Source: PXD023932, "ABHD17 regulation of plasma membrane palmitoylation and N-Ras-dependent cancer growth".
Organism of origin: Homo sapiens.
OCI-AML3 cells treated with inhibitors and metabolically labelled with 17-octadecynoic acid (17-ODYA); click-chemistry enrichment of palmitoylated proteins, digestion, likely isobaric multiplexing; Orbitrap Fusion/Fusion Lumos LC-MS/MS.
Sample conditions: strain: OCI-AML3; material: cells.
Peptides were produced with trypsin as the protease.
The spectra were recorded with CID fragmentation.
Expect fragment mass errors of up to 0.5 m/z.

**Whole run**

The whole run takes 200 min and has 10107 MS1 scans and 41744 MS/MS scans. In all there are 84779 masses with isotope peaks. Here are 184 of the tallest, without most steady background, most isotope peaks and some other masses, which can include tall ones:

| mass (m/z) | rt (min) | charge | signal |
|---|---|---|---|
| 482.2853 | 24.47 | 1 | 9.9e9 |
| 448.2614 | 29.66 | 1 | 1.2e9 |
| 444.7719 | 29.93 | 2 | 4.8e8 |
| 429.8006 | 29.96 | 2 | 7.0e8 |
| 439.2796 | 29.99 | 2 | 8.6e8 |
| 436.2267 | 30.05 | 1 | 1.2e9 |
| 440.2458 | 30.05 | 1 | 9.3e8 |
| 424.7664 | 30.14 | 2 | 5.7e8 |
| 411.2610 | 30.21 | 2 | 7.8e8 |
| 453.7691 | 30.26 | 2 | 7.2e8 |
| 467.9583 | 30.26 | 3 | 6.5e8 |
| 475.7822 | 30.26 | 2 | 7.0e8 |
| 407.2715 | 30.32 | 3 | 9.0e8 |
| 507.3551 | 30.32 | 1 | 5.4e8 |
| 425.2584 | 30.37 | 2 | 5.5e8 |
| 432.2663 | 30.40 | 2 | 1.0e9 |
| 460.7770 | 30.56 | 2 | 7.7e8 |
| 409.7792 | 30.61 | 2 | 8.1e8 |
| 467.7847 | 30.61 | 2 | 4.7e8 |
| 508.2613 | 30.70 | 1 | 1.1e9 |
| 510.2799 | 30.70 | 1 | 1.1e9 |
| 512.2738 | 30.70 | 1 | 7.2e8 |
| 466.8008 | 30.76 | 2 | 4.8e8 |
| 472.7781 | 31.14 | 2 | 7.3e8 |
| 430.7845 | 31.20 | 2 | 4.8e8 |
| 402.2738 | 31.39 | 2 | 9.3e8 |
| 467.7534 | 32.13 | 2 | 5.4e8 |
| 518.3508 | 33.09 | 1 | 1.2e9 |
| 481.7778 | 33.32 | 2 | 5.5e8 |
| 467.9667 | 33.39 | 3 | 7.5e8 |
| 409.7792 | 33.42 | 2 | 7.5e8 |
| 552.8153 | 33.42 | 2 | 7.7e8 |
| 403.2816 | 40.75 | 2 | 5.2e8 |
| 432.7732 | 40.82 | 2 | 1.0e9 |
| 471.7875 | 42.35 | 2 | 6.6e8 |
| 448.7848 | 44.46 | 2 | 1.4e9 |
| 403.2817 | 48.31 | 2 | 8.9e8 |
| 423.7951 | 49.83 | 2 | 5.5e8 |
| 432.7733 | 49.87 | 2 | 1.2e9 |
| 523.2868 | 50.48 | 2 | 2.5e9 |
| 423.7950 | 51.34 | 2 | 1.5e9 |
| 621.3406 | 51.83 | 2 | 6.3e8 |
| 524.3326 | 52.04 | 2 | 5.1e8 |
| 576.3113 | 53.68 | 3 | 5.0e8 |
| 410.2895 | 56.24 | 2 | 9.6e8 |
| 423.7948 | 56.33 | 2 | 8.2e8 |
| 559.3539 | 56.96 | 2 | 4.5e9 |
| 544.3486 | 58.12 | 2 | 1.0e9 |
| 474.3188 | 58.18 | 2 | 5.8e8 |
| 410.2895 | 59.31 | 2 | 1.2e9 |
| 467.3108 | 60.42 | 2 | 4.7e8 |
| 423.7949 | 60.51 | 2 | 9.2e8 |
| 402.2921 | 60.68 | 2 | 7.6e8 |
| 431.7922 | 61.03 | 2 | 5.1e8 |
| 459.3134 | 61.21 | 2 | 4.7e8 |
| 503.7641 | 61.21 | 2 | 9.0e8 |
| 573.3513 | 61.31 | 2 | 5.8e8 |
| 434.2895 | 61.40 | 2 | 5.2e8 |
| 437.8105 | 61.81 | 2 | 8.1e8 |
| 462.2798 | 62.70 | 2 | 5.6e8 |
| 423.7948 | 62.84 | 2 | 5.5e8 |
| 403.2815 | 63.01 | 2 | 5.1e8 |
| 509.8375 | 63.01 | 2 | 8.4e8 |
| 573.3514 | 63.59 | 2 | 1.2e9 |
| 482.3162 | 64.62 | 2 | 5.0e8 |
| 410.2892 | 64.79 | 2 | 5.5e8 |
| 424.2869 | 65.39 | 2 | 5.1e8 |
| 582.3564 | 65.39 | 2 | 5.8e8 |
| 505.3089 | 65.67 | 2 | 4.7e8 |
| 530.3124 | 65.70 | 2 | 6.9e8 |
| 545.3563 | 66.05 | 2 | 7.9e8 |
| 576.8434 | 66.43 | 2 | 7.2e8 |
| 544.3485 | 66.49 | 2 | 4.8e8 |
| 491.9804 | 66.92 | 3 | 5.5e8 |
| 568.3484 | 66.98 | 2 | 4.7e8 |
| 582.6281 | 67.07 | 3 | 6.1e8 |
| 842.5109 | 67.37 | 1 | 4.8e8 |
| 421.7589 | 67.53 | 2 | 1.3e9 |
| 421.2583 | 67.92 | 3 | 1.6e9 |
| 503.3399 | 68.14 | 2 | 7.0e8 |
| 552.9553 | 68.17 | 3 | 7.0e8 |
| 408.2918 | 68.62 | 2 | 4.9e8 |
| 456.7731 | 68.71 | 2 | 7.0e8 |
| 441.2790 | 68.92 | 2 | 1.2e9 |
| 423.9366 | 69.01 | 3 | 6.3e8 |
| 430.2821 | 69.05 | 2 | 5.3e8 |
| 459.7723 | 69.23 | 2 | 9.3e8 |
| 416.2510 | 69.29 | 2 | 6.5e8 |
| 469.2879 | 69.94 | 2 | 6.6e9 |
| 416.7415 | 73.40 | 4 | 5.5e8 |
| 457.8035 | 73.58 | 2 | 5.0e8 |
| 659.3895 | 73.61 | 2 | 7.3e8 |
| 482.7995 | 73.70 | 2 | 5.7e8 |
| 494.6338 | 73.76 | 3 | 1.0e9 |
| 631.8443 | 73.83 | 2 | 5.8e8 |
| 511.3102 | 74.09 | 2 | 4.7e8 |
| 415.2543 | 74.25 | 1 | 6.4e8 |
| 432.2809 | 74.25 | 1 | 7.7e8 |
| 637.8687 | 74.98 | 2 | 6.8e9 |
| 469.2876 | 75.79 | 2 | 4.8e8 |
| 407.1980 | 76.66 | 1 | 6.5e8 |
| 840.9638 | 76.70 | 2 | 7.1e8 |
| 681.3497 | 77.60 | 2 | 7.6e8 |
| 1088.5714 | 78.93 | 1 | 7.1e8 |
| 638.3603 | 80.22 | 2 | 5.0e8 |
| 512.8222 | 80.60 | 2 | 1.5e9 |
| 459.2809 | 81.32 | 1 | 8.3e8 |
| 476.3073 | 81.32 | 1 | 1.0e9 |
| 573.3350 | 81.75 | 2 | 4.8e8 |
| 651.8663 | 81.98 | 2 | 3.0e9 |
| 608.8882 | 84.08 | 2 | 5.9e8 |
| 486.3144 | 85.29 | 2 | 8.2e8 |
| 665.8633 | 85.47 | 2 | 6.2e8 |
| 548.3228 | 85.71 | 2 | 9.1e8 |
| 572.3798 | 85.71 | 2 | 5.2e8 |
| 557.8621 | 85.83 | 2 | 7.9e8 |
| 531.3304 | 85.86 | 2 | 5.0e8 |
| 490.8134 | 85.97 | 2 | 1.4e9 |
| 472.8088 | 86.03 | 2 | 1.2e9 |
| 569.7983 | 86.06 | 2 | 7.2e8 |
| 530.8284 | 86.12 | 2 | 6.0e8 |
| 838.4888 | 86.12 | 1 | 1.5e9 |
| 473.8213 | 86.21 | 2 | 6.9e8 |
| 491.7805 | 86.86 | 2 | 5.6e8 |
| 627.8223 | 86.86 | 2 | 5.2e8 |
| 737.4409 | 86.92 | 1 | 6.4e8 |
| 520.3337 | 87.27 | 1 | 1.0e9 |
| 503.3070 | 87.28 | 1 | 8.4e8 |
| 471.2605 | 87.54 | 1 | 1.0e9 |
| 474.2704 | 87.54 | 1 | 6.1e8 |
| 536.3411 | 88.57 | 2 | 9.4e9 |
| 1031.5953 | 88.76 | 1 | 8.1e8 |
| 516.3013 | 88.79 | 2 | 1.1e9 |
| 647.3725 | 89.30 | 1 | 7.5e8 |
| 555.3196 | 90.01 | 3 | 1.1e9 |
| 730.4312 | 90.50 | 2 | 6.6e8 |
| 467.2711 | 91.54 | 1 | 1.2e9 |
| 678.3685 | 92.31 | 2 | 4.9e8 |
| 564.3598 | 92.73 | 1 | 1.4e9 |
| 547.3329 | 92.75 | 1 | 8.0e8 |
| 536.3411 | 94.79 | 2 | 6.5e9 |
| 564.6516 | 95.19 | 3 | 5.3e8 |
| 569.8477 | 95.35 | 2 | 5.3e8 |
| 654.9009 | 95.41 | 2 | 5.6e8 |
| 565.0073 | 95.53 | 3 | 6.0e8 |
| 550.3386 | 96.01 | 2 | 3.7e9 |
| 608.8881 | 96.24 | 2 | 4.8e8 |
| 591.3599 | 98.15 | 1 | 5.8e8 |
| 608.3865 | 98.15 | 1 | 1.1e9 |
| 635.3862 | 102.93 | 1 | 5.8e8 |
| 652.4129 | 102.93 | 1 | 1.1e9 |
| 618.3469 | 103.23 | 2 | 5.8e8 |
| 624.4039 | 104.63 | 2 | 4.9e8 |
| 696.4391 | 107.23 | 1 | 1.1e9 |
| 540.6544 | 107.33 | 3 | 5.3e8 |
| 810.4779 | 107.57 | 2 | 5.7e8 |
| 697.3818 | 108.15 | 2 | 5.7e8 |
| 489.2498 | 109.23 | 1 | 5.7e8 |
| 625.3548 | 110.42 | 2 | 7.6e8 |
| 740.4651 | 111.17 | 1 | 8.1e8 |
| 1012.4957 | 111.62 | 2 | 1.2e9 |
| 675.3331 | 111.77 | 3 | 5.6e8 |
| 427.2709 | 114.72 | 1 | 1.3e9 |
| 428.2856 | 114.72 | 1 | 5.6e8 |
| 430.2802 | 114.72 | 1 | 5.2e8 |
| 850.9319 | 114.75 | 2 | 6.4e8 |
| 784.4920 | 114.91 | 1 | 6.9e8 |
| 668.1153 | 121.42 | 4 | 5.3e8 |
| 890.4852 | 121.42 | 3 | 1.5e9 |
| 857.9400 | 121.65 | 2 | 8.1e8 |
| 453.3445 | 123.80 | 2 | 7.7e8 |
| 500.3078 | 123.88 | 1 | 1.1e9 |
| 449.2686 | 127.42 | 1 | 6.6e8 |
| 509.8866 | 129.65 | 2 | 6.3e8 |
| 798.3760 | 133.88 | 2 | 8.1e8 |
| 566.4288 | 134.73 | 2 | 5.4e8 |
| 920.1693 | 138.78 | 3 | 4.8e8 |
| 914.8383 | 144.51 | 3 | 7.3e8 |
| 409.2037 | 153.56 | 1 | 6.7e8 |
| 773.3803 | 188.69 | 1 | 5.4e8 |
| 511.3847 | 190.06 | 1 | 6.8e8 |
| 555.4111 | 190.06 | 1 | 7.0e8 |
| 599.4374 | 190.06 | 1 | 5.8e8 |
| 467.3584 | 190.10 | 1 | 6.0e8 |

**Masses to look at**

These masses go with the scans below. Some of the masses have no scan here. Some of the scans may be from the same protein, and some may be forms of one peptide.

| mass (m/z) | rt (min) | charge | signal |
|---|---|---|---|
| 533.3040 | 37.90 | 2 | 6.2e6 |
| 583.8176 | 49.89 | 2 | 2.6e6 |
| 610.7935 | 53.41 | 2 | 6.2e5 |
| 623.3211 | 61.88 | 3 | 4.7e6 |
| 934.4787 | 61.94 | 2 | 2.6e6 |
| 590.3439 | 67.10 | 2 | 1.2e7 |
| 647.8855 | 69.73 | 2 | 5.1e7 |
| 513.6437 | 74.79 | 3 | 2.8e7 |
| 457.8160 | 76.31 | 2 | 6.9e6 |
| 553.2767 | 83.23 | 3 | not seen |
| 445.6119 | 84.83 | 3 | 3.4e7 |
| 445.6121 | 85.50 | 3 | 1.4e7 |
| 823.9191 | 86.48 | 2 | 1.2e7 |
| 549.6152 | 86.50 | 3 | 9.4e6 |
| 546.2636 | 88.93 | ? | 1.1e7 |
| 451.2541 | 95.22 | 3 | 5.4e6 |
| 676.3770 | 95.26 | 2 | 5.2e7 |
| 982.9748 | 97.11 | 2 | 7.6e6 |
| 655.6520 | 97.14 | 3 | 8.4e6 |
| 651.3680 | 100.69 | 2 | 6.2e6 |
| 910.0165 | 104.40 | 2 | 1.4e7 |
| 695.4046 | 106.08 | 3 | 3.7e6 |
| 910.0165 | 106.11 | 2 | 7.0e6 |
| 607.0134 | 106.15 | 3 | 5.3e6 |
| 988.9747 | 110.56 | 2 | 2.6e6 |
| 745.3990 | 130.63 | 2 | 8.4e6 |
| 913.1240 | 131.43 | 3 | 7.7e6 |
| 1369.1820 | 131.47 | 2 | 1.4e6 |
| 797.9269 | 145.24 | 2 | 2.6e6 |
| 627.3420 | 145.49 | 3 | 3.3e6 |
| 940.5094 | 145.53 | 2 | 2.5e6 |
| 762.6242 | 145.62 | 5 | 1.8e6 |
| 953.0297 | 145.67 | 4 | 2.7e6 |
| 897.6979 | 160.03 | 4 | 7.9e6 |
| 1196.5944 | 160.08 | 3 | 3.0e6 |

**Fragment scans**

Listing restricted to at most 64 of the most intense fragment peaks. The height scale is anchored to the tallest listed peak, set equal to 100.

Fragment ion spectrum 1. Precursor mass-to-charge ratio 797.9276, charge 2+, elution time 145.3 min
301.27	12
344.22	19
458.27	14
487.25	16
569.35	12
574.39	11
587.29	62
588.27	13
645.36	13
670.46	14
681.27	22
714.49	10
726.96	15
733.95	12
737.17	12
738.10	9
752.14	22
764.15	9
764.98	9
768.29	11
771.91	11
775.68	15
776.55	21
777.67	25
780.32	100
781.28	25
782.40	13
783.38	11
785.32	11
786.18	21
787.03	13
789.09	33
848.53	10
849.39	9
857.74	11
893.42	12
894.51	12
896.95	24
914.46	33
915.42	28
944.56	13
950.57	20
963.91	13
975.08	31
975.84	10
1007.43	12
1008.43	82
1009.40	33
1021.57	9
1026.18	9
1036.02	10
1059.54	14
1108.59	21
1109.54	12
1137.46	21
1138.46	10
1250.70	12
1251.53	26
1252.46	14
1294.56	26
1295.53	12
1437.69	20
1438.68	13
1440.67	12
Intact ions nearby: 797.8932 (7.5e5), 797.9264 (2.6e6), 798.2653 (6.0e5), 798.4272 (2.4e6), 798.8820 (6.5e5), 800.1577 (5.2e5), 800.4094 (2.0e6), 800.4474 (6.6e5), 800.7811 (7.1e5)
Ranked matches:
1. [+229.1629]-AWSATFDELIGR, confident, 99%
Source protein: High affinity cationic amino acid transporter 1 (SLC7A1, P30825)
What each peak is:
- 301.27: b(1)
- 458.27: y(4)
- 487.25: b(2)
- 574.39: b(3)
- 587.29: y(5)
- 588.27: y(5) 13C
- 645.36: b(4)
- 789.09: parent-H2O 2+
- 849.39: y(7)
- 893.42: b(6)
- 950.57: y(8)
- 1008.43: b(7)
- 1009.40: b(7) 13C
- 1021.57: y(9)
- 1108.59: y(10)
- 1109.54: y(10) 13C
- 1137.46: b(8)
- 1138.46: b(8) 13C
- 1250.70: b(9)
- 1294.56: y(11)
- 1295.53: y(11) 13C

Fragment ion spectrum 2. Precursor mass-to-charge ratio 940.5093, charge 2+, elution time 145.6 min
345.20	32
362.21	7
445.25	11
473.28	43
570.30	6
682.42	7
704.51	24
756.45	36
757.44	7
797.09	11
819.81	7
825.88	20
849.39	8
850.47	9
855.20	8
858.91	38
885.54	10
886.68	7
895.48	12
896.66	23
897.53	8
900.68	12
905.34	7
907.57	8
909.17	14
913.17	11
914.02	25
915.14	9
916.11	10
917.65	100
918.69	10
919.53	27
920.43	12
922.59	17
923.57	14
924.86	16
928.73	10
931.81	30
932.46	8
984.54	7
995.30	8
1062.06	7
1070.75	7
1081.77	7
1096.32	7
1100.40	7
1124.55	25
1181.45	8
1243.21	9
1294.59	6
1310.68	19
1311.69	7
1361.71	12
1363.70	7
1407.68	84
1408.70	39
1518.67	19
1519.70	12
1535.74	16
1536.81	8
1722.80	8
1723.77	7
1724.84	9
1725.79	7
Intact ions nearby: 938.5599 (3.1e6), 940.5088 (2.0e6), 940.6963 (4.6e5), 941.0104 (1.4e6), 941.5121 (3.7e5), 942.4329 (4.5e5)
Ranked matches:
1. [+229.1629]-DQPPNS[+27.9949]VEGLLNALR, probable, 85%
Source protein: CYFIP-related Rac1 interactor B (CYRIB, Q9NUQ9)
What each peak is:
- 345.20: b(1)
- 445.25: a(2)
- 473.28: y(4) or b(2)
- 570.30: b(3)
- 682.42: y(6)-NH3
- 704.51: y(13) 2+
- 756.45: y(7)
- 757.44: y(7) 13C
- 885.54: y(8)
- 886.68: y(8) 13C
- 931.81: parent-H2O 2+
- 984.54: y(9)
- 1124.55: b(8)
- 1181.45: b(9)
- 1294.59: b(10)
- 1310.68: y(12)
- 1311.69: y(12) 13C
- 1407.68: y(13) or b(11)
- 1535.74: y(14)
- 1536.81: y(14) 13C

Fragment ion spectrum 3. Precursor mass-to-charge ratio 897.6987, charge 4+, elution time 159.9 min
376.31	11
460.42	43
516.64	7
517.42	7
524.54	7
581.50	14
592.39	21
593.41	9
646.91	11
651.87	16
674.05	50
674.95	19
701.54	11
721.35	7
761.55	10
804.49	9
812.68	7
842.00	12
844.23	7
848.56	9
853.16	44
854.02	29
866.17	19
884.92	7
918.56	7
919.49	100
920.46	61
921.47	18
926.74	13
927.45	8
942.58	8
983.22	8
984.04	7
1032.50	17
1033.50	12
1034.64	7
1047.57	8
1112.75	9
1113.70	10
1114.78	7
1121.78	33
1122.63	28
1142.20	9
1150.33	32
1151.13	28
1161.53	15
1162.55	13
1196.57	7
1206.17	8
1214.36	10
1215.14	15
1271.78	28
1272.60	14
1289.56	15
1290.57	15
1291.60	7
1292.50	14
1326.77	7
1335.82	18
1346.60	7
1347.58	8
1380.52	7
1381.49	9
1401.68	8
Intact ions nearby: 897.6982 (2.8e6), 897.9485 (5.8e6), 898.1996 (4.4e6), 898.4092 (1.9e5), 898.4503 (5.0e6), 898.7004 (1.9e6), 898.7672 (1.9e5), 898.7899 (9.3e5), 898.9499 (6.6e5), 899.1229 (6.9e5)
Ranked matches:
1. [+229.1629]-VLTC[+57.0215]TDLEQGPNFFLDFENAQPTESEK[+229.1629], confident, 99%
Source protein: CYFIP-related Rac1 interactor B (CYRIB, Q9NUQ9)
What each peak is:
- 376.31: y(1)
- 460.42: y(6) 2+ or b(6) 2+
- 524.54: y(7) 2+
- 592.39: y(3)
- 593.41: y(3) 13C
- 674.05: b(10) 2+
- 721.35: y(4)
- 804.49: b(5)
- 853.16: b(13) 2+
- 919.49: y(6) or b(6)
- 926.74: b(14) 2+
- 942.58: y(14) 2+
- 983.22: b(15) 2+
- 1032.50: b(7)
- 1033.50: b(7) 13C
- 1047.57: y(7)
- 1112.75: y(17)-H2O 2+
- 1121.78: y(17) 2+
- 1150.33: y(18) 2+
- 1161.53: b(8)
- 1162.55: b(8) 13C
- 1214.36: y(19) 2+
- 1289.56: b(9)
- 1290.57: b(9) 13C
- 1346.60: b(10)

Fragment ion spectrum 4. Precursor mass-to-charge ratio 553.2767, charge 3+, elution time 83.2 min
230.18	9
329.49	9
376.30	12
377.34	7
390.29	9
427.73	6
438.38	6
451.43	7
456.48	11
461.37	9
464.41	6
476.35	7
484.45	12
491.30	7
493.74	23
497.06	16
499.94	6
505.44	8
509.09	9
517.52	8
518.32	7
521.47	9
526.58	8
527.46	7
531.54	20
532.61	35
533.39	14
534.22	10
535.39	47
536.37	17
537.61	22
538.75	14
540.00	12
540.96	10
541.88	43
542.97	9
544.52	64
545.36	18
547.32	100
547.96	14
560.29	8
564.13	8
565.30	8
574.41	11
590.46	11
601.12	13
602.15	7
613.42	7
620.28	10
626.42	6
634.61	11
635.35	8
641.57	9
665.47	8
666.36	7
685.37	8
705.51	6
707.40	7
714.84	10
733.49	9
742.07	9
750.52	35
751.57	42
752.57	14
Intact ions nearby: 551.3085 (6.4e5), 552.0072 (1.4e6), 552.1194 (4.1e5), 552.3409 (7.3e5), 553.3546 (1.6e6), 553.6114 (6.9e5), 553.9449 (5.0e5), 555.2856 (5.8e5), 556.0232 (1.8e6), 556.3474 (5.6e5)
Ranked matches:
1. [+229.1629]-FESNFNTQATNR, probable, 90%
Source protein: Lysozyme C (LYZ, P00698, Gallus gallus), a common contaminant
What each peak is:
- 390.29: y(3)
- 461.37: y(4)
- 535.39: b(7) 2+
- 547.32: parent-H2O 3+
- 641.57: y(11) 2+
- 685.37: b(10) 2+
- 707.40: b(4)

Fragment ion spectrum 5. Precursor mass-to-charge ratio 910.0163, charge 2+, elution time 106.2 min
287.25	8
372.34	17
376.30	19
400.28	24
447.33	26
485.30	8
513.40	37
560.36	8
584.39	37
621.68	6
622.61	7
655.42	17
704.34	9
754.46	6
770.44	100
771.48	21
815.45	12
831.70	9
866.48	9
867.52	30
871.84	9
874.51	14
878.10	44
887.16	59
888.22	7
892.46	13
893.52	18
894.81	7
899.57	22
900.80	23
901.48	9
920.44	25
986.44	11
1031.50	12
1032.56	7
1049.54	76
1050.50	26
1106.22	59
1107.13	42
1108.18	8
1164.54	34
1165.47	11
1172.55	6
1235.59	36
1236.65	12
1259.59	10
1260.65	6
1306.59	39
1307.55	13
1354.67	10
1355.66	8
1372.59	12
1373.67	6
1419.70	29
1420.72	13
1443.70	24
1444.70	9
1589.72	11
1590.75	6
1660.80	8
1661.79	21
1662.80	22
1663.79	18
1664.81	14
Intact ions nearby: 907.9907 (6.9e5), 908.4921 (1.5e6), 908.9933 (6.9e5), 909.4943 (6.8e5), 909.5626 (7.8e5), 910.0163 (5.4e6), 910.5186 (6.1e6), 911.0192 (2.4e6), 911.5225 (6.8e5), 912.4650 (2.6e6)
Ranked matches:
1. [+229.1629]-GILAADEST[+27.9949]GSIAK[+229.1629], probable, 85%
Source protein: Fructose-bisphosphate aldolase A (ALDOA, P04075)
What each peak is:
- 287.25: b(1)
- 372.34: a(2)
- 376.30: y(1)
- 400.28: b(2)
- 447.33: y(2)
- 485.30: a(3)
- 513.40: b(3)
- 560.36: y(3)
- 584.39: b(4)
- 655.42: b(5)
- 704.34: y(5)
- 770.44: b(6)
- 771.48: b(6) 13C
- 815.45: y(6)-H2O
- 899.57: b(7)
- 900.80: parent-H2O 2+
- 920.44: y(7)
- 986.44: b(8)
- 1031.50: y(8)-H2O
- 1049.54: y(8)
- 1050.50: y(8) 13C
- 1164.54: y(9)
- 1165.47: y(9) 13C
- 1172.55: b(10)
- 1235.59: y(10)
- 1236.65: y(10) 13C
- 1259.59: b(11)
- 1260.65: b(11) 13C
- 1306.59: y(11)
- 1307.55: y(11) 13C
- 1354.67: b(12)-H2O
- 1355.66: b(12)-H2O 13C
- 1372.59: b(12)
- 1373.67: b(12) 13C
- 1419.70: y(12)
- 1420.72: y(12) 13C
- 1443.70: b(13)
- 1444.70: b(13) 13C

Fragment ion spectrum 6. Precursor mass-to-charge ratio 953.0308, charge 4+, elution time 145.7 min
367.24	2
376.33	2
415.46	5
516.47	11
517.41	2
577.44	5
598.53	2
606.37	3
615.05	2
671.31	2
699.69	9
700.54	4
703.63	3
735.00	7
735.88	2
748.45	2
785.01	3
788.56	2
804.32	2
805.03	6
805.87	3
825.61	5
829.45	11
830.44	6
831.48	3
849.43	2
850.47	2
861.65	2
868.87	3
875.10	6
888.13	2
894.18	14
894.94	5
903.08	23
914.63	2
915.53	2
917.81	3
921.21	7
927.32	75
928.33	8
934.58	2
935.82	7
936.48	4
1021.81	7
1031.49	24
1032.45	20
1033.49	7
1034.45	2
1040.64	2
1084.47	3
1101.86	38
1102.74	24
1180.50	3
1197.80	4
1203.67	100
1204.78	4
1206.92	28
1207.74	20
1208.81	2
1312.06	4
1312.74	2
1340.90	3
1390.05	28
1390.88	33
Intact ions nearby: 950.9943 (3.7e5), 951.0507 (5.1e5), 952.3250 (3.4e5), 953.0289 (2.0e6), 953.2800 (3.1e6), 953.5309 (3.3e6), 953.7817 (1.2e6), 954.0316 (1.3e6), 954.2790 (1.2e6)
Ranked matches:
1. [+229.1629]-SQLETPETLLGSTEEK[+229.1629]PLPLGVPDAGMK[+229.1629]PS, probable, 90%
Source protein: Tumor necrosis factor receptor superfamily member 1B (TNFRSF1B, P20333)
What each peak is:
- 516.47: y(8) 2+
- 699.69: y(12) 2+ or b(11) 2+
- 748.45: y(5)
- 934.58: y(7)
- 1031.49: y(8)
- 1101.86: b(16) 2+
- 1206.92: b(18) 2+
- 1390.05: b(22) 2+

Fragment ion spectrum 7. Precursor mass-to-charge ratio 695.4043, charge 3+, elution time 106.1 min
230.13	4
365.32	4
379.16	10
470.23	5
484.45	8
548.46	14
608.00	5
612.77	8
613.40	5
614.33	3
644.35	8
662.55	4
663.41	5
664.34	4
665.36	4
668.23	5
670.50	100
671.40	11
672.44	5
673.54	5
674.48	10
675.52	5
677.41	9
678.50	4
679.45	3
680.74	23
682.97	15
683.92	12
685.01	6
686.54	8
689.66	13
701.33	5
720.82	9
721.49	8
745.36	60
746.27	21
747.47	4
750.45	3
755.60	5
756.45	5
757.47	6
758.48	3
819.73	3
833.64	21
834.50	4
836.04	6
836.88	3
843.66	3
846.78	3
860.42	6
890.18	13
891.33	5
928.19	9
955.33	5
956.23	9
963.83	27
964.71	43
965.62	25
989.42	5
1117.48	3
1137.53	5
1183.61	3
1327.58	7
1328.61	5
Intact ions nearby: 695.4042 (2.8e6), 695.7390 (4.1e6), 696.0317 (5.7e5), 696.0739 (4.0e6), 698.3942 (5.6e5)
Ranked matches:
1. [+229.1629]-GLK[+229.1629]PLQEDTPQLMR, confident, 99%
Source protein: Ras association domain-containing protein 2 (RASSF2, P50749)
What each peak is:
- 379.16: b(3) 2+
- 484.45: b(5) 2+
- 548.46: b(6) 2+
- 644.35: y(5)
- 670.50: b(8) 2+
- 689.66: parent-H2O 3+
- 720.82: b(9) 2+
- 745.36: y(6)
- 746.27: y(6) 13C
- 757.47: b(3)
- 758.48: b(3) 13C
- 833.64: b(11) 2+
- 860.42: y(7)
- 890.18: b(12) 2+
- 989.42: y(8)
- 1117.48: y(9)
- 1327.58: y(11)
- 1328.61: y(11) 13C

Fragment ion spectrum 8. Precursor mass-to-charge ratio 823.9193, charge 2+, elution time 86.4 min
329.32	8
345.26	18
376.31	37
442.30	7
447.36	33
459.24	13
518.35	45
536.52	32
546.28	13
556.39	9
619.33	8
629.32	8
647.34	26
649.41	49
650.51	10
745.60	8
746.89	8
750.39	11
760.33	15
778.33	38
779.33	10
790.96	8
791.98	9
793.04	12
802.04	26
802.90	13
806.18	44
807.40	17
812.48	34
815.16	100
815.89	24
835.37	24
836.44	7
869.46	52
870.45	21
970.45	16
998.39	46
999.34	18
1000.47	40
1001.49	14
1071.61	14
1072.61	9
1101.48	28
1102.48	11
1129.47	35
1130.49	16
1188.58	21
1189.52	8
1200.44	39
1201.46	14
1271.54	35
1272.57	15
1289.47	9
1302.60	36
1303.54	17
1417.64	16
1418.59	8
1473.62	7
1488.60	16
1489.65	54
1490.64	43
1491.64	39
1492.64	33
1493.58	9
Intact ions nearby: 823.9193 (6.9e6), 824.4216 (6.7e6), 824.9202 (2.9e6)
Ranked matches:
1. [+229.1629]-DNSTMGYMAAK[+229.1629], confident, 99%
Source protein: Heat shock protein HSP 90-alpha (HSP90AA1, P07900)
What each peak is:
- 345.26: b(1)
- 376.31: y(1)
- 442.30: b(2)-NH3
- 447.36: y(2)
- 459.24: b(2)
- 518.35: y(3)
- 546.28: b(3)
- 619.33: a(4)
- 629.32: b(4)-H2O
- 647.34: b(4)
- 649.41: y(4)
- 650.51: y(4) 13C
- 750.39: a(5)
- 760.33: b(5)-H2O
- 778.33: b(5)
- 779.33: b(5) 13C
- 812.48: y(5)
- 815.16: parent-H2O 2+
- 835.37: b(6)
- 836.44: b(6) 13C
- 869.46: y(6)
- 870.45: y(6) 13C
- 970.45: a(7)
- 998.39: b(7)
- 999.34: b(7) 13C
- 1000.47: y(7)
- 1001.49: y(7) 13C
- 1101.48: y(8)
- 1102.48: y(8) 13C
- 1129.47: b(8)
- 1130.49: b(8) 13C
- 1188.58: y(9)
- 1189.52: y(9) 13C
- 1200.44: b(9)
- 1201.46: b(9) 13C
- 1271.54: b(10)
- 1272.57: b(10) 13C
- 1302.60: y(10)
- 1303.54: y(10) 13C

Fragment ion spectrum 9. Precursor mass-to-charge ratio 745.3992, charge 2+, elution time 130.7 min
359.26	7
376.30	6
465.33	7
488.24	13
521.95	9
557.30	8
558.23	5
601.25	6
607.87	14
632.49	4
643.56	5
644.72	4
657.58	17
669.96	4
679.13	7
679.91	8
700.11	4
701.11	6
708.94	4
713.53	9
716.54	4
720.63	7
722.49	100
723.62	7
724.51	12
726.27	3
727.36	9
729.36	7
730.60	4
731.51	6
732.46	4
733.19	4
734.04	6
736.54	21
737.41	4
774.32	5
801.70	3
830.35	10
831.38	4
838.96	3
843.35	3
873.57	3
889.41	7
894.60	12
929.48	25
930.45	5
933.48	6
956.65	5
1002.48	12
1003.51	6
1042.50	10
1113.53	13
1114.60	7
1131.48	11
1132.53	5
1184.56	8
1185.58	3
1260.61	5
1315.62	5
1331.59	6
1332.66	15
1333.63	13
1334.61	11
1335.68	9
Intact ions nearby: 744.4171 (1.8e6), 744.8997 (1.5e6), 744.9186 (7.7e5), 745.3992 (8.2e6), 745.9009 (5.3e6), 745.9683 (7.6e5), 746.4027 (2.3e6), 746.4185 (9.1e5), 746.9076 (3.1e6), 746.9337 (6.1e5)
Ranked matches:
1. [+229.1629]-EELS[+27.9949]NVLAAMR, probable, 90%
Source protein: Large ribosomal subunit protein eL36 (RPL36, Q9Y3U8)
What each peak is:
- 488.24: b(2)
- 601.25: b(3)
- 736.54: parent-H2O 2+
- 774.32: y(7)
- 830.35: b(5)
- 831.38: b(5) 13C
- 889.41: y(8)
- 929.48: b(6)
- 930.45: b(6) 13C
- 1002.48: y(9)
- 1003.51: y(9) 13C
- 1042.50: b(7)
- 1113.53: b(8)
- 1114.60: b(8) 13C
- 1131.48: y(10)
- 1132.53: y(10) 13C
- 1184.56: b(9)
- 1185.58: b(9) 13C
- 1315.62: b(10)

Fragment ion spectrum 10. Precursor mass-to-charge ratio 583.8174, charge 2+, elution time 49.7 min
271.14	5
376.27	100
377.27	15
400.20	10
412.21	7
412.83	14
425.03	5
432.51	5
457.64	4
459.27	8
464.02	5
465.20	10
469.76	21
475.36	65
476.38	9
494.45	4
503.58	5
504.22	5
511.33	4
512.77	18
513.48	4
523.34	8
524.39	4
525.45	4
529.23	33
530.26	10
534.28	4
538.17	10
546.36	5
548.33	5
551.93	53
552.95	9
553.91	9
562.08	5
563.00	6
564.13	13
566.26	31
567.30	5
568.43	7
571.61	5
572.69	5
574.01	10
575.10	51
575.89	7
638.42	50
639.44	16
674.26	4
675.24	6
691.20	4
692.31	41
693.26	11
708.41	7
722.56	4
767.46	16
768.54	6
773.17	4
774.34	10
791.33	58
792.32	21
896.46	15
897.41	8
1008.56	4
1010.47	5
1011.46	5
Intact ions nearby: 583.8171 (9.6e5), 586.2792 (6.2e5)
Ranked matches:
1. AAQEEYVK[+229.1629], confident, 99%
Source protein: Fructose-bisphosphate aldolase A (ALDOA, P04075)
What each peak is:
- 271.14: b(3)
- 376.27: y(1)
- 377.27: y(1) 13C
- 400.20: b(4)
- 475.36: y(2)
- 476.38: y(2) 13C
- 512.77: y(6) 2+
- 529.23: b(5)
- 530.26: b(5) 13C
- 548.33: y(7) 2+
- 575.10: parent-H2O 2+
- 638.42: y(3)
- 639.44: y(3) 13C
- 674.26: b(6)-H2O
- 675.24: b(6)-NH3
- 692.31: b(6)
- 693.26: b(6) 13C
- 767.46: y(4)
- 768.54: y(4) 13C
- 774.34: b(7)-NH3
- 791.33: b(7)
- 792.32: b(7) 13C
- 896.46: y(5)
- 897.41: y(5) 13C

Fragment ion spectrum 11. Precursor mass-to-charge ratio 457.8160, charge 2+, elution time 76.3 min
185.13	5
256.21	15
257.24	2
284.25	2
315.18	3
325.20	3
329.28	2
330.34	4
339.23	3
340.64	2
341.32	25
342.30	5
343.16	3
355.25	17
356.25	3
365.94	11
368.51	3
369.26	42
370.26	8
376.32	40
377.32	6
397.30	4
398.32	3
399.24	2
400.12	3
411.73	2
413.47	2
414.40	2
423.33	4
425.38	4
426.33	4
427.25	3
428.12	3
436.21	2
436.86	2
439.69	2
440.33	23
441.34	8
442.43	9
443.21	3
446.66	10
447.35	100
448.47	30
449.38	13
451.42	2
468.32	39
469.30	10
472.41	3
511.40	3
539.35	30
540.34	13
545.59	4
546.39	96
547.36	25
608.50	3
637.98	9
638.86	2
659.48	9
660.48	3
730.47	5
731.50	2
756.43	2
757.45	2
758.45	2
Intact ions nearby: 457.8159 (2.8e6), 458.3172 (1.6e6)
Ranked matches:
1. LAAIVAK[+229.1629], confident, 98%
Source protein: Large ribosomal subunit protein uL13 (RPL13A, P40429)
What each peak is:
- 185.13: b(2)
- 256.21: b(3)
- 365.94: y(5) 2+
- 369.26: b(4)
- 370.26: b(4) 13C
- 376.32: y(1)
- 377.32: y(1) 13C
- 440.33: a(5)
- 447.35: y(2)
- 448.47: y(2) 13C
- 468.32: b(5)
- 469.30: b(5) 13C
- 511.40: a(6)
- 539.35: b(6)
- 540.34: b(6) 13C
- 546.39: y(3)
- 547.36: y(3) 13C
- 659.48: y(4)
- 660.48: y(4) 13C
- 730.47: y(5)
- 731.50: y(5) 13C

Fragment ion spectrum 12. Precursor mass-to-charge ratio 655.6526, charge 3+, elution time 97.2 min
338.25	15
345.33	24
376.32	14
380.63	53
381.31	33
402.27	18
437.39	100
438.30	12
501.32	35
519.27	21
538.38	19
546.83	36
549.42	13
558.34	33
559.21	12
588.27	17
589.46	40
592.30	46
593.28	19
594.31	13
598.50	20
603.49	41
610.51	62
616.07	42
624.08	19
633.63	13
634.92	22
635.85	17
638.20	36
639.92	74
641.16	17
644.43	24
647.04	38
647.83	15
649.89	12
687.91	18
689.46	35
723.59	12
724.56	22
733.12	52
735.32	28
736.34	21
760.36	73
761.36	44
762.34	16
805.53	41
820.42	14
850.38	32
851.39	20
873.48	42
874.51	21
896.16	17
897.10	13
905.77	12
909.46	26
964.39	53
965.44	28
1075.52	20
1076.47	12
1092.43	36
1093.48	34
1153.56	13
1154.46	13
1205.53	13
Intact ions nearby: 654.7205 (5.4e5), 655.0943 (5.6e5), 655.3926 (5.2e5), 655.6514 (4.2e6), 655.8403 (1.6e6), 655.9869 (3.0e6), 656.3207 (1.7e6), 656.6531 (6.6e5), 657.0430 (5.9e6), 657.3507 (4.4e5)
Ranked matches:
1. [+229.1629]-M[+15.9949]TNPAIQNDFSYYR, confident, 99%
Source protein: CYFIP-related Rac1 interactor B (CYRIB, Q9NUQ9)
What each peak is:
- 338.25: y(2)
- 501.32: y(3) or b(7) 2+
- 546.83: y(8) 2+
- 549.42: b(8)-H2O 2+
- 558.34: b(8) 2+
- 588.27: y(4)
- 592.30: b(3)
- 593.28: b(3) 13C
- 603.49: y(9) 2+
- 616.07: b(9) 2+
- 649.89: parent-H2O 3+
- 689.46: b(10) 2+
- 733.12: b(11) 2+
- 735.32: y(5)
- 760.36: b(5)
- 761.36: b(5) 13C
- 805.53: b(12)-H2O 2+
- 850.38: y(6)
- 851.39: y(6) 13C
- 873.48: b(6)
- 874.51: b(6) 13C
- 896.16: b(13) 2+
- 964.39: y(7)
- 965.44: y(7) 13C
- 1092.43: y(8)
- 1205.53: y(9)

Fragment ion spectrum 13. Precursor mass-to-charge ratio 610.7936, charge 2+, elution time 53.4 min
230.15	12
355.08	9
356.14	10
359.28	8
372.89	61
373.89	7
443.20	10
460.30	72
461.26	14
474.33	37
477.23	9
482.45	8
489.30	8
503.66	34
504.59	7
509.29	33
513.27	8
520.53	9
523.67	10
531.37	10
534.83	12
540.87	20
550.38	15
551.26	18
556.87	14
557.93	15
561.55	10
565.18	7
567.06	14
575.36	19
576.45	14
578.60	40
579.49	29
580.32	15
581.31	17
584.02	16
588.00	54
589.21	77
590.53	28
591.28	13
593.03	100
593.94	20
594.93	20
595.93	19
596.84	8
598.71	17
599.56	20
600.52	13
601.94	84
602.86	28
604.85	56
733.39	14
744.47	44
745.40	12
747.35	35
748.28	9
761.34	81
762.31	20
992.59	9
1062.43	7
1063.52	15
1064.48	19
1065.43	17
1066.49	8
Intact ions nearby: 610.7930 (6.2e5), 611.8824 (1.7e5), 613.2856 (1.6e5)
Ranked matches:
1. [+229.1629]-T[+27.9949]DTGEPMGR, probable, 90%
Source protein: Heat shock protein HSP 90-alpha (HSP90AA1, P07900)
What each peak is:
- 359.28: b(1)
- 443.20: y(4)-NH3
- 460.30: y(4)
- 461.26: y(4) 13C
- 474.33: b(2)
- 575.36: b(3)
- 589.21: y(5)
- 601.94: parent-H2O 2+
- 733.39: a(5)
- 747.35: y(7)
- 748.28: y(7) 13C
- 761.34: b(5)
- 762.31: b(5) 13C

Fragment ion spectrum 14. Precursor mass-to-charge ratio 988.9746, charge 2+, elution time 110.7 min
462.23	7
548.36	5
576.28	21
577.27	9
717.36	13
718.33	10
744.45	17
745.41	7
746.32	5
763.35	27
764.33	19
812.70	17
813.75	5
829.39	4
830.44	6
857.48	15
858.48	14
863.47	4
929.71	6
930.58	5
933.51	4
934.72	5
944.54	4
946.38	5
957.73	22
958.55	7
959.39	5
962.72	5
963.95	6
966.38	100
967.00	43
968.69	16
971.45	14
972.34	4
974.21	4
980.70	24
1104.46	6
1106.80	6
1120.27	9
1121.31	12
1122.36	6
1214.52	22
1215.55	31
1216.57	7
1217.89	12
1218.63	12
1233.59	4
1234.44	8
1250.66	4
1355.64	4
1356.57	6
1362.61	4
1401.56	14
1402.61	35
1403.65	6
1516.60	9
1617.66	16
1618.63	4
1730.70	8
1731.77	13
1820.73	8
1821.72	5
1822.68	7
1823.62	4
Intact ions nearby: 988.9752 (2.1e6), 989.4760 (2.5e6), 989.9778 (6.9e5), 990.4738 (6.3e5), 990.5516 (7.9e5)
Ranked matches:
1. [+229.1629]-MTNPAIQNDFS[+27.9949]YYR, unlikely, 35%
Source protein: CYFIP-related Rac1 interactor B (CYRIB, Q9NUQ9), if the peptide is right
What each peak is:
- 462.23: b(2)
- 548.36: a(3)
- 576.28: b(3)
- 577.27: b(3) 13C
- 744.45: b(5)
- 763.35: y(5)
- 829.39: a(6)
- 857.48: b(6)
- 1120.27: y(8)
- 1214.52: b(9)
- 1215.55: y(9)-H2O
- 1233.59: y(9)
- 1401.56: y(11)

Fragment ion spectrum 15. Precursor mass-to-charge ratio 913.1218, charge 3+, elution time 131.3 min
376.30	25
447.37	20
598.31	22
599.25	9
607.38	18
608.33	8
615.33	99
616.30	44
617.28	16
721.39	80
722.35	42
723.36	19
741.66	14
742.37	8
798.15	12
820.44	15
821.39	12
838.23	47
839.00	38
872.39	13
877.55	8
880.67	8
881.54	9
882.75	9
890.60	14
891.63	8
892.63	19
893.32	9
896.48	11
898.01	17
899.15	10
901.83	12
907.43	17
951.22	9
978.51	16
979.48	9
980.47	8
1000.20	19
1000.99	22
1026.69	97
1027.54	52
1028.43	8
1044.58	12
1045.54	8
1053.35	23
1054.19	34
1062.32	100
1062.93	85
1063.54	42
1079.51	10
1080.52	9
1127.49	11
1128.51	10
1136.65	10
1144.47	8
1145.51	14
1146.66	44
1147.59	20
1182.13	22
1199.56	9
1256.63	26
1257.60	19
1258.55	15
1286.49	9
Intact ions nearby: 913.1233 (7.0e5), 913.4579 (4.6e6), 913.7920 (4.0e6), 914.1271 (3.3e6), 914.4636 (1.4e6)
Ranked matches:
1. NLC[+57.0215]NIPC[+57.0215]SALLSSDITASVNC[+57.0215]AK[+229.1629], confident, 99%
Source protein: Lysozyme C (LYZ, P00698, Gallus gallus), a common contaminant
What each peak is:
- 376.30: y(1)
- 447.37: y(2)
- 598.31: b(5)-NH3
- 599.25: b(5)-NH3 13C
- 607.38: y(3)
- 608.33: y(3) 13C
- 615.33: b(5)
- 616.30: b(5) 13C
- 721.39: y(4)
- 722.35: y(4) 13C
- 741.66: y(12) 2+
- 798.15: y(13) 2+
- 820.44: y(5)
- 872.39: b(7)
- 880.67: b(16) 2+
- 978.51: y(7)
- 979.48: y(7) 13C
- 1000.20: b(19)-H2O 2+
- 1062.32: y(18) 2+
- 1079.51: y(8)
- 1256.63: b(11)
- 1257.60: b(11) 13C

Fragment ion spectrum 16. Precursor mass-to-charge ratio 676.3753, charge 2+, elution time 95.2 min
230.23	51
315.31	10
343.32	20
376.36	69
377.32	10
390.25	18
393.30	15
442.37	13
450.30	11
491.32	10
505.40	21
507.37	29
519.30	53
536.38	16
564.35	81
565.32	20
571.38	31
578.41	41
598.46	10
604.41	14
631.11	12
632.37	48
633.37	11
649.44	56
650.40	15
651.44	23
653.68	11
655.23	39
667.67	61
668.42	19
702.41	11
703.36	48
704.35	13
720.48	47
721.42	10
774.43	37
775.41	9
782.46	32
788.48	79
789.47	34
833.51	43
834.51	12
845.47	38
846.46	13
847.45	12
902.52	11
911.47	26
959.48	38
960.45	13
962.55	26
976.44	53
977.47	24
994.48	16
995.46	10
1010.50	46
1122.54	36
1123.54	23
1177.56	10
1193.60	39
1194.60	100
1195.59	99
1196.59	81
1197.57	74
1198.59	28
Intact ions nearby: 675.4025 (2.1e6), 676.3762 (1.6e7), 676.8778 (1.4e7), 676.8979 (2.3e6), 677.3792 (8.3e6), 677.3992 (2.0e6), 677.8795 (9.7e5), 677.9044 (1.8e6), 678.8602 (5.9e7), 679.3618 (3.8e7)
Ranked matches:
1. [+229.1629]-C[+57.0215]ELAAAMK[+229.1629], probable, 90%
Source protein: Lysozyme C (LYZ, P00698, Gallus gallus), a common contaminant
What each peak is:
- 376.36: y(1)
- 377.32: y(1) 13C
- 390.25: b(1)
- 491.32: a(2)
- 507.37: y(2)
- 519.30: b(2)
- 578.41: y(3)
- 604.41: a(3)
- 632.37: b(3)
- 633.37: b(3) 13C
- 649.44: y(4)
- 650.40: y(4) 13C
- 667.67: parent-H2O 2+
- 702.41: y(5)-H2O
- 703.36: b(4)
- 704.35: b(4) 13C
- 720.48: y(5)
- 721.42: y(5) 13C
- 774.43: b(5)
- 775.41: b(5) 13C
- 833.51: y(6)
- 834.51: y(6) 13C
- 845.47: b(6)
- 846.46: b(6) 13C
- 962.55: y(7)
- 976.44: b(7)
- 977.47: b(7) 13C

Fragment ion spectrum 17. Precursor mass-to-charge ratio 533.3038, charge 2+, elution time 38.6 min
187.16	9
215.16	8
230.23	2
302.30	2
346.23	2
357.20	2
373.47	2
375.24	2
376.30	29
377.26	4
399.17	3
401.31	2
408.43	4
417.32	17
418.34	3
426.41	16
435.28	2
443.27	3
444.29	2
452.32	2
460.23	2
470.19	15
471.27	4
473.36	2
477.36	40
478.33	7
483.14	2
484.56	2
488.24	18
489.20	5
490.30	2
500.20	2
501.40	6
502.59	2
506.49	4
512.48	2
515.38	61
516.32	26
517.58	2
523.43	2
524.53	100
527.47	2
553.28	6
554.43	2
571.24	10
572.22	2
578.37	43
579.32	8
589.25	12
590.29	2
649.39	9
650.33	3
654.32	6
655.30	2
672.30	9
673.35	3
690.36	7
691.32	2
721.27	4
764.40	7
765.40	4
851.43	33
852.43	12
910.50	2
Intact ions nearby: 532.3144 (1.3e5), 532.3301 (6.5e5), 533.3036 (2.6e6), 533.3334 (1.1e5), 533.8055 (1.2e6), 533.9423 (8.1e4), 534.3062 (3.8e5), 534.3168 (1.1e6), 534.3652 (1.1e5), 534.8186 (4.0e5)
Ranked matches:
1. TLSDATTK[+229.1629], confident, 99%
Source protein: CYFIP-related Rac1 interactor B (CYRIB, Q9NUQ9)
What each peak is:
- 187.16: a(2)
- 215.16: b(2)
- 302.30: b(3)
- 376.30: y(1)
- 377.26: y(1) 13C
- 399.17: b(4)-H2O
- 417.32: b(4) or y(6)-H2O 2+
- 426.41: y(6) 2+
- 470.19: b(5)-H2O
- 471.27: b(5)-H2O 13C
- 477.36: y(2)
- 478.33: y(2) 13C
- 488.24: b(5)
- 489.20: b(5) 13C
- 524.53: parent-H2O 2+
- 571.24: b(6)-H2O
- 572.22: b(6)-H2O 13C
- 578.37: y(3)
- 579.32: y(3) 13C
- 589.25: b(6)
- 590.29: b(6) 13C
- 649.39: y(4)
- 650.33: y(4) 13C
- 672.30: b(7)-H2O
- 673.35: b(7)-H2O 13C
- 690.36: b(7)
- 691.32: b(7) 13C
- 764.40: y(5)
- 765.40: y(5) 13C
- 851.43: y(6)
- 852.43: y(6) 13C

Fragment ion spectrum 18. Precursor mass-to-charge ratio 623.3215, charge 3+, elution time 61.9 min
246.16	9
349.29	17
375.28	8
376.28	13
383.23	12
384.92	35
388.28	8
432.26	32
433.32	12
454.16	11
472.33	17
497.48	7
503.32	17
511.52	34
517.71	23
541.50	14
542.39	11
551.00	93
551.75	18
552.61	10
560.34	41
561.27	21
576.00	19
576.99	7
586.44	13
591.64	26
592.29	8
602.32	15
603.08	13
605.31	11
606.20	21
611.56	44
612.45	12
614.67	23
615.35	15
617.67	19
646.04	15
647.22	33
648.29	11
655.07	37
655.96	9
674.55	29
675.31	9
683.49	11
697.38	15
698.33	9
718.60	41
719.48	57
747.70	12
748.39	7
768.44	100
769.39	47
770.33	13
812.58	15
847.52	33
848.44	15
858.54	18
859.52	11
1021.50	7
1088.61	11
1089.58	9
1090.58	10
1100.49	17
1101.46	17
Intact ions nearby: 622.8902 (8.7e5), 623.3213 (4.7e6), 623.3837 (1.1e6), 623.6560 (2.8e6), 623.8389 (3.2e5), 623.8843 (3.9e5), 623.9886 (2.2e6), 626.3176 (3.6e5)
Ranked matches:
1. [+229.1629]-NQPQAPGVEASGAGEAR, confident, 99%
Source protein: Tumor necrosis factor receptor superfamily member 1B (TNFRSF1B, P20333)
What each peak is:
- 246.16: y(2)
- 375.28: y(3)
- 384.92: b(5) 2+
- 432.26: y(4)
- 433.32: y(4) 13C
- 472.33: b(2)
- 503.32: y(5)
- 511.52: b(8) 2+
- 551.00: y(12) 2+
- 560.34: y(6)
- 576.00: b(9) 2+
- 586.44: y(13) 2+
- 611.56: b(10) 2+
- 617.67: parent-H2O 3+
- 646.04: b(11)-H2O 2+
- 647.22: y(7)
- 648.29: y(7) 13C
- 655.07: b(11) 2+
- 674.55: b(12)-H2O 2+
- 683.49: b(12) 2+
- 697.38: b(4)
- 718.60: y(8) or b(13) 2+
- 747.70: b(14) 2+
- 768.44: b(5)
- 769.39: b(5) 13C
- 847.52: y(9) or b(16) 2+
- 1021.50: b(8)
- 1100.49: y(12)

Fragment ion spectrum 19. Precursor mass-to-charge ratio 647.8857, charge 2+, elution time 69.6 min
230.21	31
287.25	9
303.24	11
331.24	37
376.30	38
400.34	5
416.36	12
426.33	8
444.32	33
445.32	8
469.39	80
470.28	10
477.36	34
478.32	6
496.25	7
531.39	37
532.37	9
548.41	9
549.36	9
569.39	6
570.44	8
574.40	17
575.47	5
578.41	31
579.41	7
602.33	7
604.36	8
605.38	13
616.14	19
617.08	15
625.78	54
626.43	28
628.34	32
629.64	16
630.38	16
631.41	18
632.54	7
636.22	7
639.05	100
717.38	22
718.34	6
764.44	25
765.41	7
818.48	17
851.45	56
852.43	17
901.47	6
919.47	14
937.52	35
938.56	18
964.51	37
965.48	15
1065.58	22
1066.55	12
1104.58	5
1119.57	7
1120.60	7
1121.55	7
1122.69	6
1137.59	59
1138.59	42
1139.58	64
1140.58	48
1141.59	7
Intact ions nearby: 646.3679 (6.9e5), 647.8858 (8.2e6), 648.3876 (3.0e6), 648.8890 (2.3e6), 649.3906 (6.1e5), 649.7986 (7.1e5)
Compared with scan 17, this peptide measures about 229.16 Da heavier. Shared peaks include that scan's y(1), y(2), y(3), y(5) and y(6). Shifted by that mass: that scan's b(2) to 444.32, b(3) to 531.39, b(5) to 717.38, b(6) to 818.48, b(7) to 919.47.
Ranked matches:
1. [+229.1629]-TLSDATTK[+229.1629], confident, 99%
Source protein: CYFIP-related Rac1 interactor B (CYRIB, Q9NUQ9)
What each peak is:
- 303.24: a(1)
- 331.24: b(1)
- 376.30: y(1)
- 416.36: a(2)
- 426.33: b(2)-H2O
- 444.32: b(2)
- 445.32: b(2) 13C
- 477.36: y(2)
- 478.32: y(2) 13C
- 531.39: b(3)
- 532.37: b(3) 13C
- 578.41: y(3)
- 579.41: y(3) 13C
- 628.34: b(4)-H2O
- 631.41: y(4)-H2O
- 632.54: y(4)-H2O 13C
- 639.05: parent-H2O 2+
- 717.38: b(5)
- 718.34: b(5) 13C
- 764.44: y(5)
- 765.41: y(5) 13C
- 818.48: b(6)
- 851.45: y(6)
- 852.43: y(6) 13C
- 901.47: b(7)-H2O
- 919.47: b(7)
- 964.51: y(7)
- 965.48: y(7) 13C

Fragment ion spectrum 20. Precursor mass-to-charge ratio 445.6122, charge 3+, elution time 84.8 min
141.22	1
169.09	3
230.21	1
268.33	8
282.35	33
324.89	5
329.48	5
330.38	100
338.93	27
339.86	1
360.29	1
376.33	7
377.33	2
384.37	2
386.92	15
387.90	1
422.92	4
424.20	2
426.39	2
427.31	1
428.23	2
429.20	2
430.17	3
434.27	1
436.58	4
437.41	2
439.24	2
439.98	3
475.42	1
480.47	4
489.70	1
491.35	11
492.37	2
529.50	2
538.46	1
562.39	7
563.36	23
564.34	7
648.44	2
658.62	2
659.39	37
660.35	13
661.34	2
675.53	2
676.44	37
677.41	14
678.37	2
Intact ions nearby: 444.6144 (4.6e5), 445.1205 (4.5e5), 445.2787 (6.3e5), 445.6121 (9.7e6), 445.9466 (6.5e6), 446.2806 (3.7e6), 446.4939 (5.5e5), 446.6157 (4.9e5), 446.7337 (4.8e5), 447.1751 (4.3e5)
Ranked matches:
1. [+229.1629]-VPHLPADK[+229.1629], confident, 99%
Source protein: Tumor necrosis factor receptor superfamily member 1B (TNFRSF1B, P20333)
What each peak is:
- 282.35: b(3) 2+
- 330.38: y(4) 2+
- 338.93: b(4) 2+
- 376.33: y(1)
- 377.33: y(1) 13C
- 386.92: y(5) 2+
- 422.92: b(6) 2+
- 426.39: b(2)
- 480.47: b(7) 2+
- 491.35: y(2)
- 492.37: y(2) 13C
- 562.39: y(3)
- 563.36: b(3)
- 564.34: b(3) 13C
- 659.39: y(4)
- 660.35: y(4) 13C
- 676.44: b(4)
- 677.41: b(4) 13C

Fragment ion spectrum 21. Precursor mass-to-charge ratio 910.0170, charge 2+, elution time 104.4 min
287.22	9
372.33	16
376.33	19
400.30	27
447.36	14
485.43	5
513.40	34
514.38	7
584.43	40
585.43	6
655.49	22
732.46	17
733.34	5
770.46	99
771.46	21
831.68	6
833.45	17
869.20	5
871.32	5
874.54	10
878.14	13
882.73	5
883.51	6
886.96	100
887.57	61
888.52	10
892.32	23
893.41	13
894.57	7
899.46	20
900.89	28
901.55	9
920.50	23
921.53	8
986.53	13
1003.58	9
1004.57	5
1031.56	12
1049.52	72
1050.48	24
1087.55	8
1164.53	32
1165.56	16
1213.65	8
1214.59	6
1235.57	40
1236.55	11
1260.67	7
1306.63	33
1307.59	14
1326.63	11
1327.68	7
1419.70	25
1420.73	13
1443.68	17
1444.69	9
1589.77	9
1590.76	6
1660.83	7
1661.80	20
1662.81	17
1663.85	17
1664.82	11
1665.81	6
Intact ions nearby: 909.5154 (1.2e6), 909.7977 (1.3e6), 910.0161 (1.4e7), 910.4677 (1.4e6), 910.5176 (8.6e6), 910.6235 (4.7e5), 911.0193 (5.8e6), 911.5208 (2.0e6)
Same precursor as scan 5, but 2 min earlier. A modification may sit on another residue here, which would move the fragments between the two sites. Shared peaks include scan 5's y(1), y(2), y(7), y(8), y(9), y(10), y(11) and y(12).
Ranked matches:
1. [+229.1629]-GILAADESTGS[+27.9949]IAK[+229.1629], likely, 70%
Source protein: Fructose-bisphosphate aldolase A (ALDOA, P04075), if the peptide is right
What each peak is:
- 287.22: b(1)
- 372.33: a(2)
- 376.33: y(1)
- 400.30: b(2)
- 447.36: y(2)
- 485.43: a(3)
- 513.40: b(3)
- 514.38: b(3) 13C
- 584.43: b(4)
- 585.43: b(4) 13C
- 655.49: b(5)
- 732.46: y(5)
- 733.34: y(5) 13C
- 770.46: b(6)
- 771.46: b(6) 13C
- 833.45: y(6)
- 899.46: b(7)
- 900.89: parent-H2O 2+
- 920.50: y(7)
- 921.53: y(7) 13C
- 986.53: b(8)
- 1031.56: y(8)-H2O
- 1049.52: y(8)
- 1050.48: y(8) 13C
- 1087.55: b(9)
- 1164.53: y(9)
- 1165.56: y(9) 13C
- 1235.57: y(10)
- 1236.55: y(10) 13C
- 1306.63: y(11)
- 1307.59: y(11) 13C
- 1419.70: y(12)
- 1420.73: y(12) 13C
- 1443.68: b(13)
- 1444.69: b(13) 13C

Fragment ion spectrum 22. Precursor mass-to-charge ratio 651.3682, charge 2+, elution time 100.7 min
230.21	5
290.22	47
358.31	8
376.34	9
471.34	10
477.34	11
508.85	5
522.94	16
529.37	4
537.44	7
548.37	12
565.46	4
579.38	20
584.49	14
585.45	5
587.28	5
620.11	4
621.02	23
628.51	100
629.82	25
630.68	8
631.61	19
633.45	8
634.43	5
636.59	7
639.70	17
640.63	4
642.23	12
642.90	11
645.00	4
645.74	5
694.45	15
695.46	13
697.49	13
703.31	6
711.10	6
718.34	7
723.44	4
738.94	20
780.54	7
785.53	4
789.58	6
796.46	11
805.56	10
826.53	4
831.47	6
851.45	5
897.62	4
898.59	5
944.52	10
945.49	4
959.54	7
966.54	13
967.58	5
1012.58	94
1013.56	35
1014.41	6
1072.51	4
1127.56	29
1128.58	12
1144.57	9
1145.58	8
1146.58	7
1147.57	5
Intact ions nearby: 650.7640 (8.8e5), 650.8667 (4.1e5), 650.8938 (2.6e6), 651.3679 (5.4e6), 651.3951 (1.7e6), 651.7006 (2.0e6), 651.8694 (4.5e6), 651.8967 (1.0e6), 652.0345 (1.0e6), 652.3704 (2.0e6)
Ranked matches:
1. [+229.1629]-QLLLT[+27.9949]ADDR, probable, 85%
Source protein: Fructose-bisphosphate aldolase A (ALDOA, P04075)
What each peak is:
- 290.22: y(2)
- 358.31: b(1)
- 471.34: b(2)
- 584.49: b(3)
- 585.45: b(3) 13C
- 587.28: y(5)-H2O
- 642.23: parent-H2O 2+
- 697.49: b(4)
- 718.34: y(6)
- 826.53: b(5)
- 831.47: y(7)
- 897.62: b(6)
- 944.52: y(8)
- 945.49: y(8) 13C
- 1012.58: b(7)
- 1013.56: b(7) 13C
- 1127.56: b(8)
- 1128.58: b(8) 13C

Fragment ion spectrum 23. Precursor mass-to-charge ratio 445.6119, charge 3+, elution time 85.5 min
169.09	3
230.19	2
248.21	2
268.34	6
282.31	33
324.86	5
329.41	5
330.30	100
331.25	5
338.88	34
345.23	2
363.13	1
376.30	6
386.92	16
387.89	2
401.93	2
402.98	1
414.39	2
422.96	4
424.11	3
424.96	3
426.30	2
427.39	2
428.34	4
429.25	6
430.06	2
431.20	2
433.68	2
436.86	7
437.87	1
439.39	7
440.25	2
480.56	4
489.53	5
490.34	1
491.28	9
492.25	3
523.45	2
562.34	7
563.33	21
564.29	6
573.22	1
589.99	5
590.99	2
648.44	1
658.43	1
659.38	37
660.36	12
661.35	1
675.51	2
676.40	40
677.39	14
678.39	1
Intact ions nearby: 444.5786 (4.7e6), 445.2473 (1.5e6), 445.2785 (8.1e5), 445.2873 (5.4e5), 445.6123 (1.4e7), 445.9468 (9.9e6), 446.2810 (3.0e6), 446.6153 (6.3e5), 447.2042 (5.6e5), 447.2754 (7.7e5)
Same precursor as scan 20. Recurring here: scan 20's b(4) 2+, b(6) 2+, y(1), y(2), y(3), y(4), y(4) 2+ and y(5) 2+.
Ranked matches:
1. [+229.1629]-VPHLPADK[+229.1629], confident, 99%
Source protein: Tumor necrosis factor receptor superfamily member 1B (TNFRSF1B, P20333)
What each peak is:
- 282.31: b(3) 2+
- 330.30: y(4) 2+
- 338.88: b(4) 2+
- 376.30: y(1)
- 386.92: y(5) 2+
- 422.96: b(6) 2+
- 491.28: y(2)
- 492.25: y(2) 13C
- 562.34: y(3)
- 563.33: b(3)
- 564.29: b(3) 13C
- 659.38: y(4)
- 660.36: y(4) 13C
- 676.40: b(4)
- 677.39: b(4) 13C

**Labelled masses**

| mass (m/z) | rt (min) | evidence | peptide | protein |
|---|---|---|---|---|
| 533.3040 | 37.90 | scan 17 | TLSDATTK[+229.1629] | CYRIB |
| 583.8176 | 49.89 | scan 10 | AAQEEYVK[+229.1629] | ALDOA |
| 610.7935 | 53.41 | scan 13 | [+229.1629]-T[+27.9949]DTGEPMGR | HSP90AA1 |
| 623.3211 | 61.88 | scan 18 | [+229.1629]-NQPQAPGVEASGAGEAR | TNFRSF1B |
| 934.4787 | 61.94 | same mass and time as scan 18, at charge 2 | [+229.1629]-NQPQAPGVEASGAGEAR | TNFRSF1B |
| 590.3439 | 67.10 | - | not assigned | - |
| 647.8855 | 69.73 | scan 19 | [+229.1629]-TLSDATTK[+229.1629] | CYRIB |
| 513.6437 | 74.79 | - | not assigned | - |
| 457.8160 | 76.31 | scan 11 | LAAIVAK[+229.1629] | RPL13A |
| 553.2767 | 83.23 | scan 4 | [+229.1629]-FESNFNTQATNR | LYZ of Gallus gallus, a contaminant |
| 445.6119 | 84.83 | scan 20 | [+229.1629]-VPHLPADK[+229.1629] | TNFRSF1B |
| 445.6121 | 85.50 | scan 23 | [+229.1629]-VPHLPADK[+229.1629] | TNFRSF1B |
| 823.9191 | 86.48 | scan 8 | [+229.1629]-DNSTMGYMAAK[+229.1629] | HSP90AA1 |
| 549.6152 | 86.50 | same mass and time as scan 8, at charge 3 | [+229.1629]-DNSTMGYMAAK[+229.1629] | HSP90AA1 |
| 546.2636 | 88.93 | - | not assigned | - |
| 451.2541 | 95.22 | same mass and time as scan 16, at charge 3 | [+229.1629]-C[+57.0215]ELAAAMK[+229.1629] | LYZ of Gallus gallus, a contaminant |
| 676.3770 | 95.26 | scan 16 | [+229.1629]-C[+57.0215]ELAAAMK[+229.1629] | LYZ of Gallus gallus, a contaminant |
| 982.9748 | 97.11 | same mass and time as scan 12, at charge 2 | [+229.1629]-M[+15.9949]TNPAIQNDFSYYR | CYRIB |
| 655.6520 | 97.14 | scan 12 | [+229.1629]-M[+15.9949]TNPAIQNDFSYYR | CYRIB |
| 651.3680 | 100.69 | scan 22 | [+229.1629]-QLLLT[+27.9949]ADDR | ALDOA |
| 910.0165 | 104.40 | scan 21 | [+229.1629]-GILAADESTGS[+27.9949]IAK[+229.1629] (uncertain) | ALDOA, if the peptide is right |
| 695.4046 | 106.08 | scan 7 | [+229.1629]-GLK[+229.1629]PLQEDTPQLMR | RASSF2 |
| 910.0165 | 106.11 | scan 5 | [+229.1629]-GILAADEST[+27.9949]GSIAK[+229.1629] | ALDOA |
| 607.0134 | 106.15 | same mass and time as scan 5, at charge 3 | [+229.1629]-GILAADEST[+27.9949]GSIAK[+229.1629] | ALDOA |
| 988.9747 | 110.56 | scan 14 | [+229.1629]-MTNPAIQNDFS[+27.9949]YYR (only a guess) | CYRIB, if the peptide is right |
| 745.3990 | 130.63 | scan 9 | [+229.1629]-EELS[+27.9949]NVLAAMR | RPL36 |
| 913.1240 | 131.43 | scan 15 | NLC[+57.0215]NIPC[+57.0215]SALLSSDITASVNC[+57.0215]AK[+229.1629] | LYZ of Gallus gallus, a contaminant |
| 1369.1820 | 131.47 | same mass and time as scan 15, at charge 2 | NLC[+57.0215]NIPC[+57.0215]SALLSSDITASVNC[+57.0215]AK[+229.1629] | LYZ of Gallus gallus, a contaminant |
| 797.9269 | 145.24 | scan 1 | [+229.1629]-AWSATFDELIGR | SLC7A1 |
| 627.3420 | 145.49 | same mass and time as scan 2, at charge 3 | [+229.1629]-DQPPNS[+27.9949]VEGLLNALR | CYRIB |
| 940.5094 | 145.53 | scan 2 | [+229.1629]-DQPPNS[+27.9949]VEGLLNALR | CYRIB |
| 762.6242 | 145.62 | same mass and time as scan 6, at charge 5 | [+229.1629]-SQLETPETLLGSTEEK[+229.1629]PLPLGVPDAGMK[+229.1629]PS | TNFRSF1B |
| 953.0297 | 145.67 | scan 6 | [+229.1629]-SQLETPETLLGSTEEK[+229.1629]PLPLGVPDAGMK[+229.1629]PS | TNFRSF1B |
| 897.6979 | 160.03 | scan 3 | [+229.1629]-VLTC[+57.0215]TDLEQGPNFFLDFENAQPTESEK[+229.1629] | CYRIB |
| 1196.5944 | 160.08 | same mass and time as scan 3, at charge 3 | [+229.1629]-VLTC[+57.0215]TDLEQGPNFFLDFENAQPTESEK[+229.1629] | CYRIB |

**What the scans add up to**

- Scans 2, 3, 12, 17 and 19: 4 peptides of CYFIP-related Rac1 interactor B (CYRIB, Q9NUQ9). These scans cover residues 7-33, 147-160, 200-207 and 290-304 of its 324 residues. Scan 14 may belong here too.
- Scans 4, 15 and 16: 3 peptides of Lysozyme C (LYZ, P00698, Gallus gallus), a common contaminant. These scans cover residues 24-31, 52-63 and 92-114 of its 147 residues.
- Scans 5, 10 and 22: 3 peptides of Fructose-bisphosphate aldolase A (ALDOA, P04075). These scans cover residues 29-42, 61-69 and 323-330 of its 364 residues. Scan 21 may belong here too.
- Scans 6, 18, 20 and 23: 3 peptides of Tumor necrosis factor receptor superfamily member 1B (TNFRSF1B, P20333). These scans cover residues 300-307, 346-362 and 432-461 of its 461 residues.
- Scans 8 and 13: 2 peptides of Heat shock protein HSP 90-alpha (HSP90AA1, P07900). These scans cover residues 174-182 and 621-631 of its 732 residues.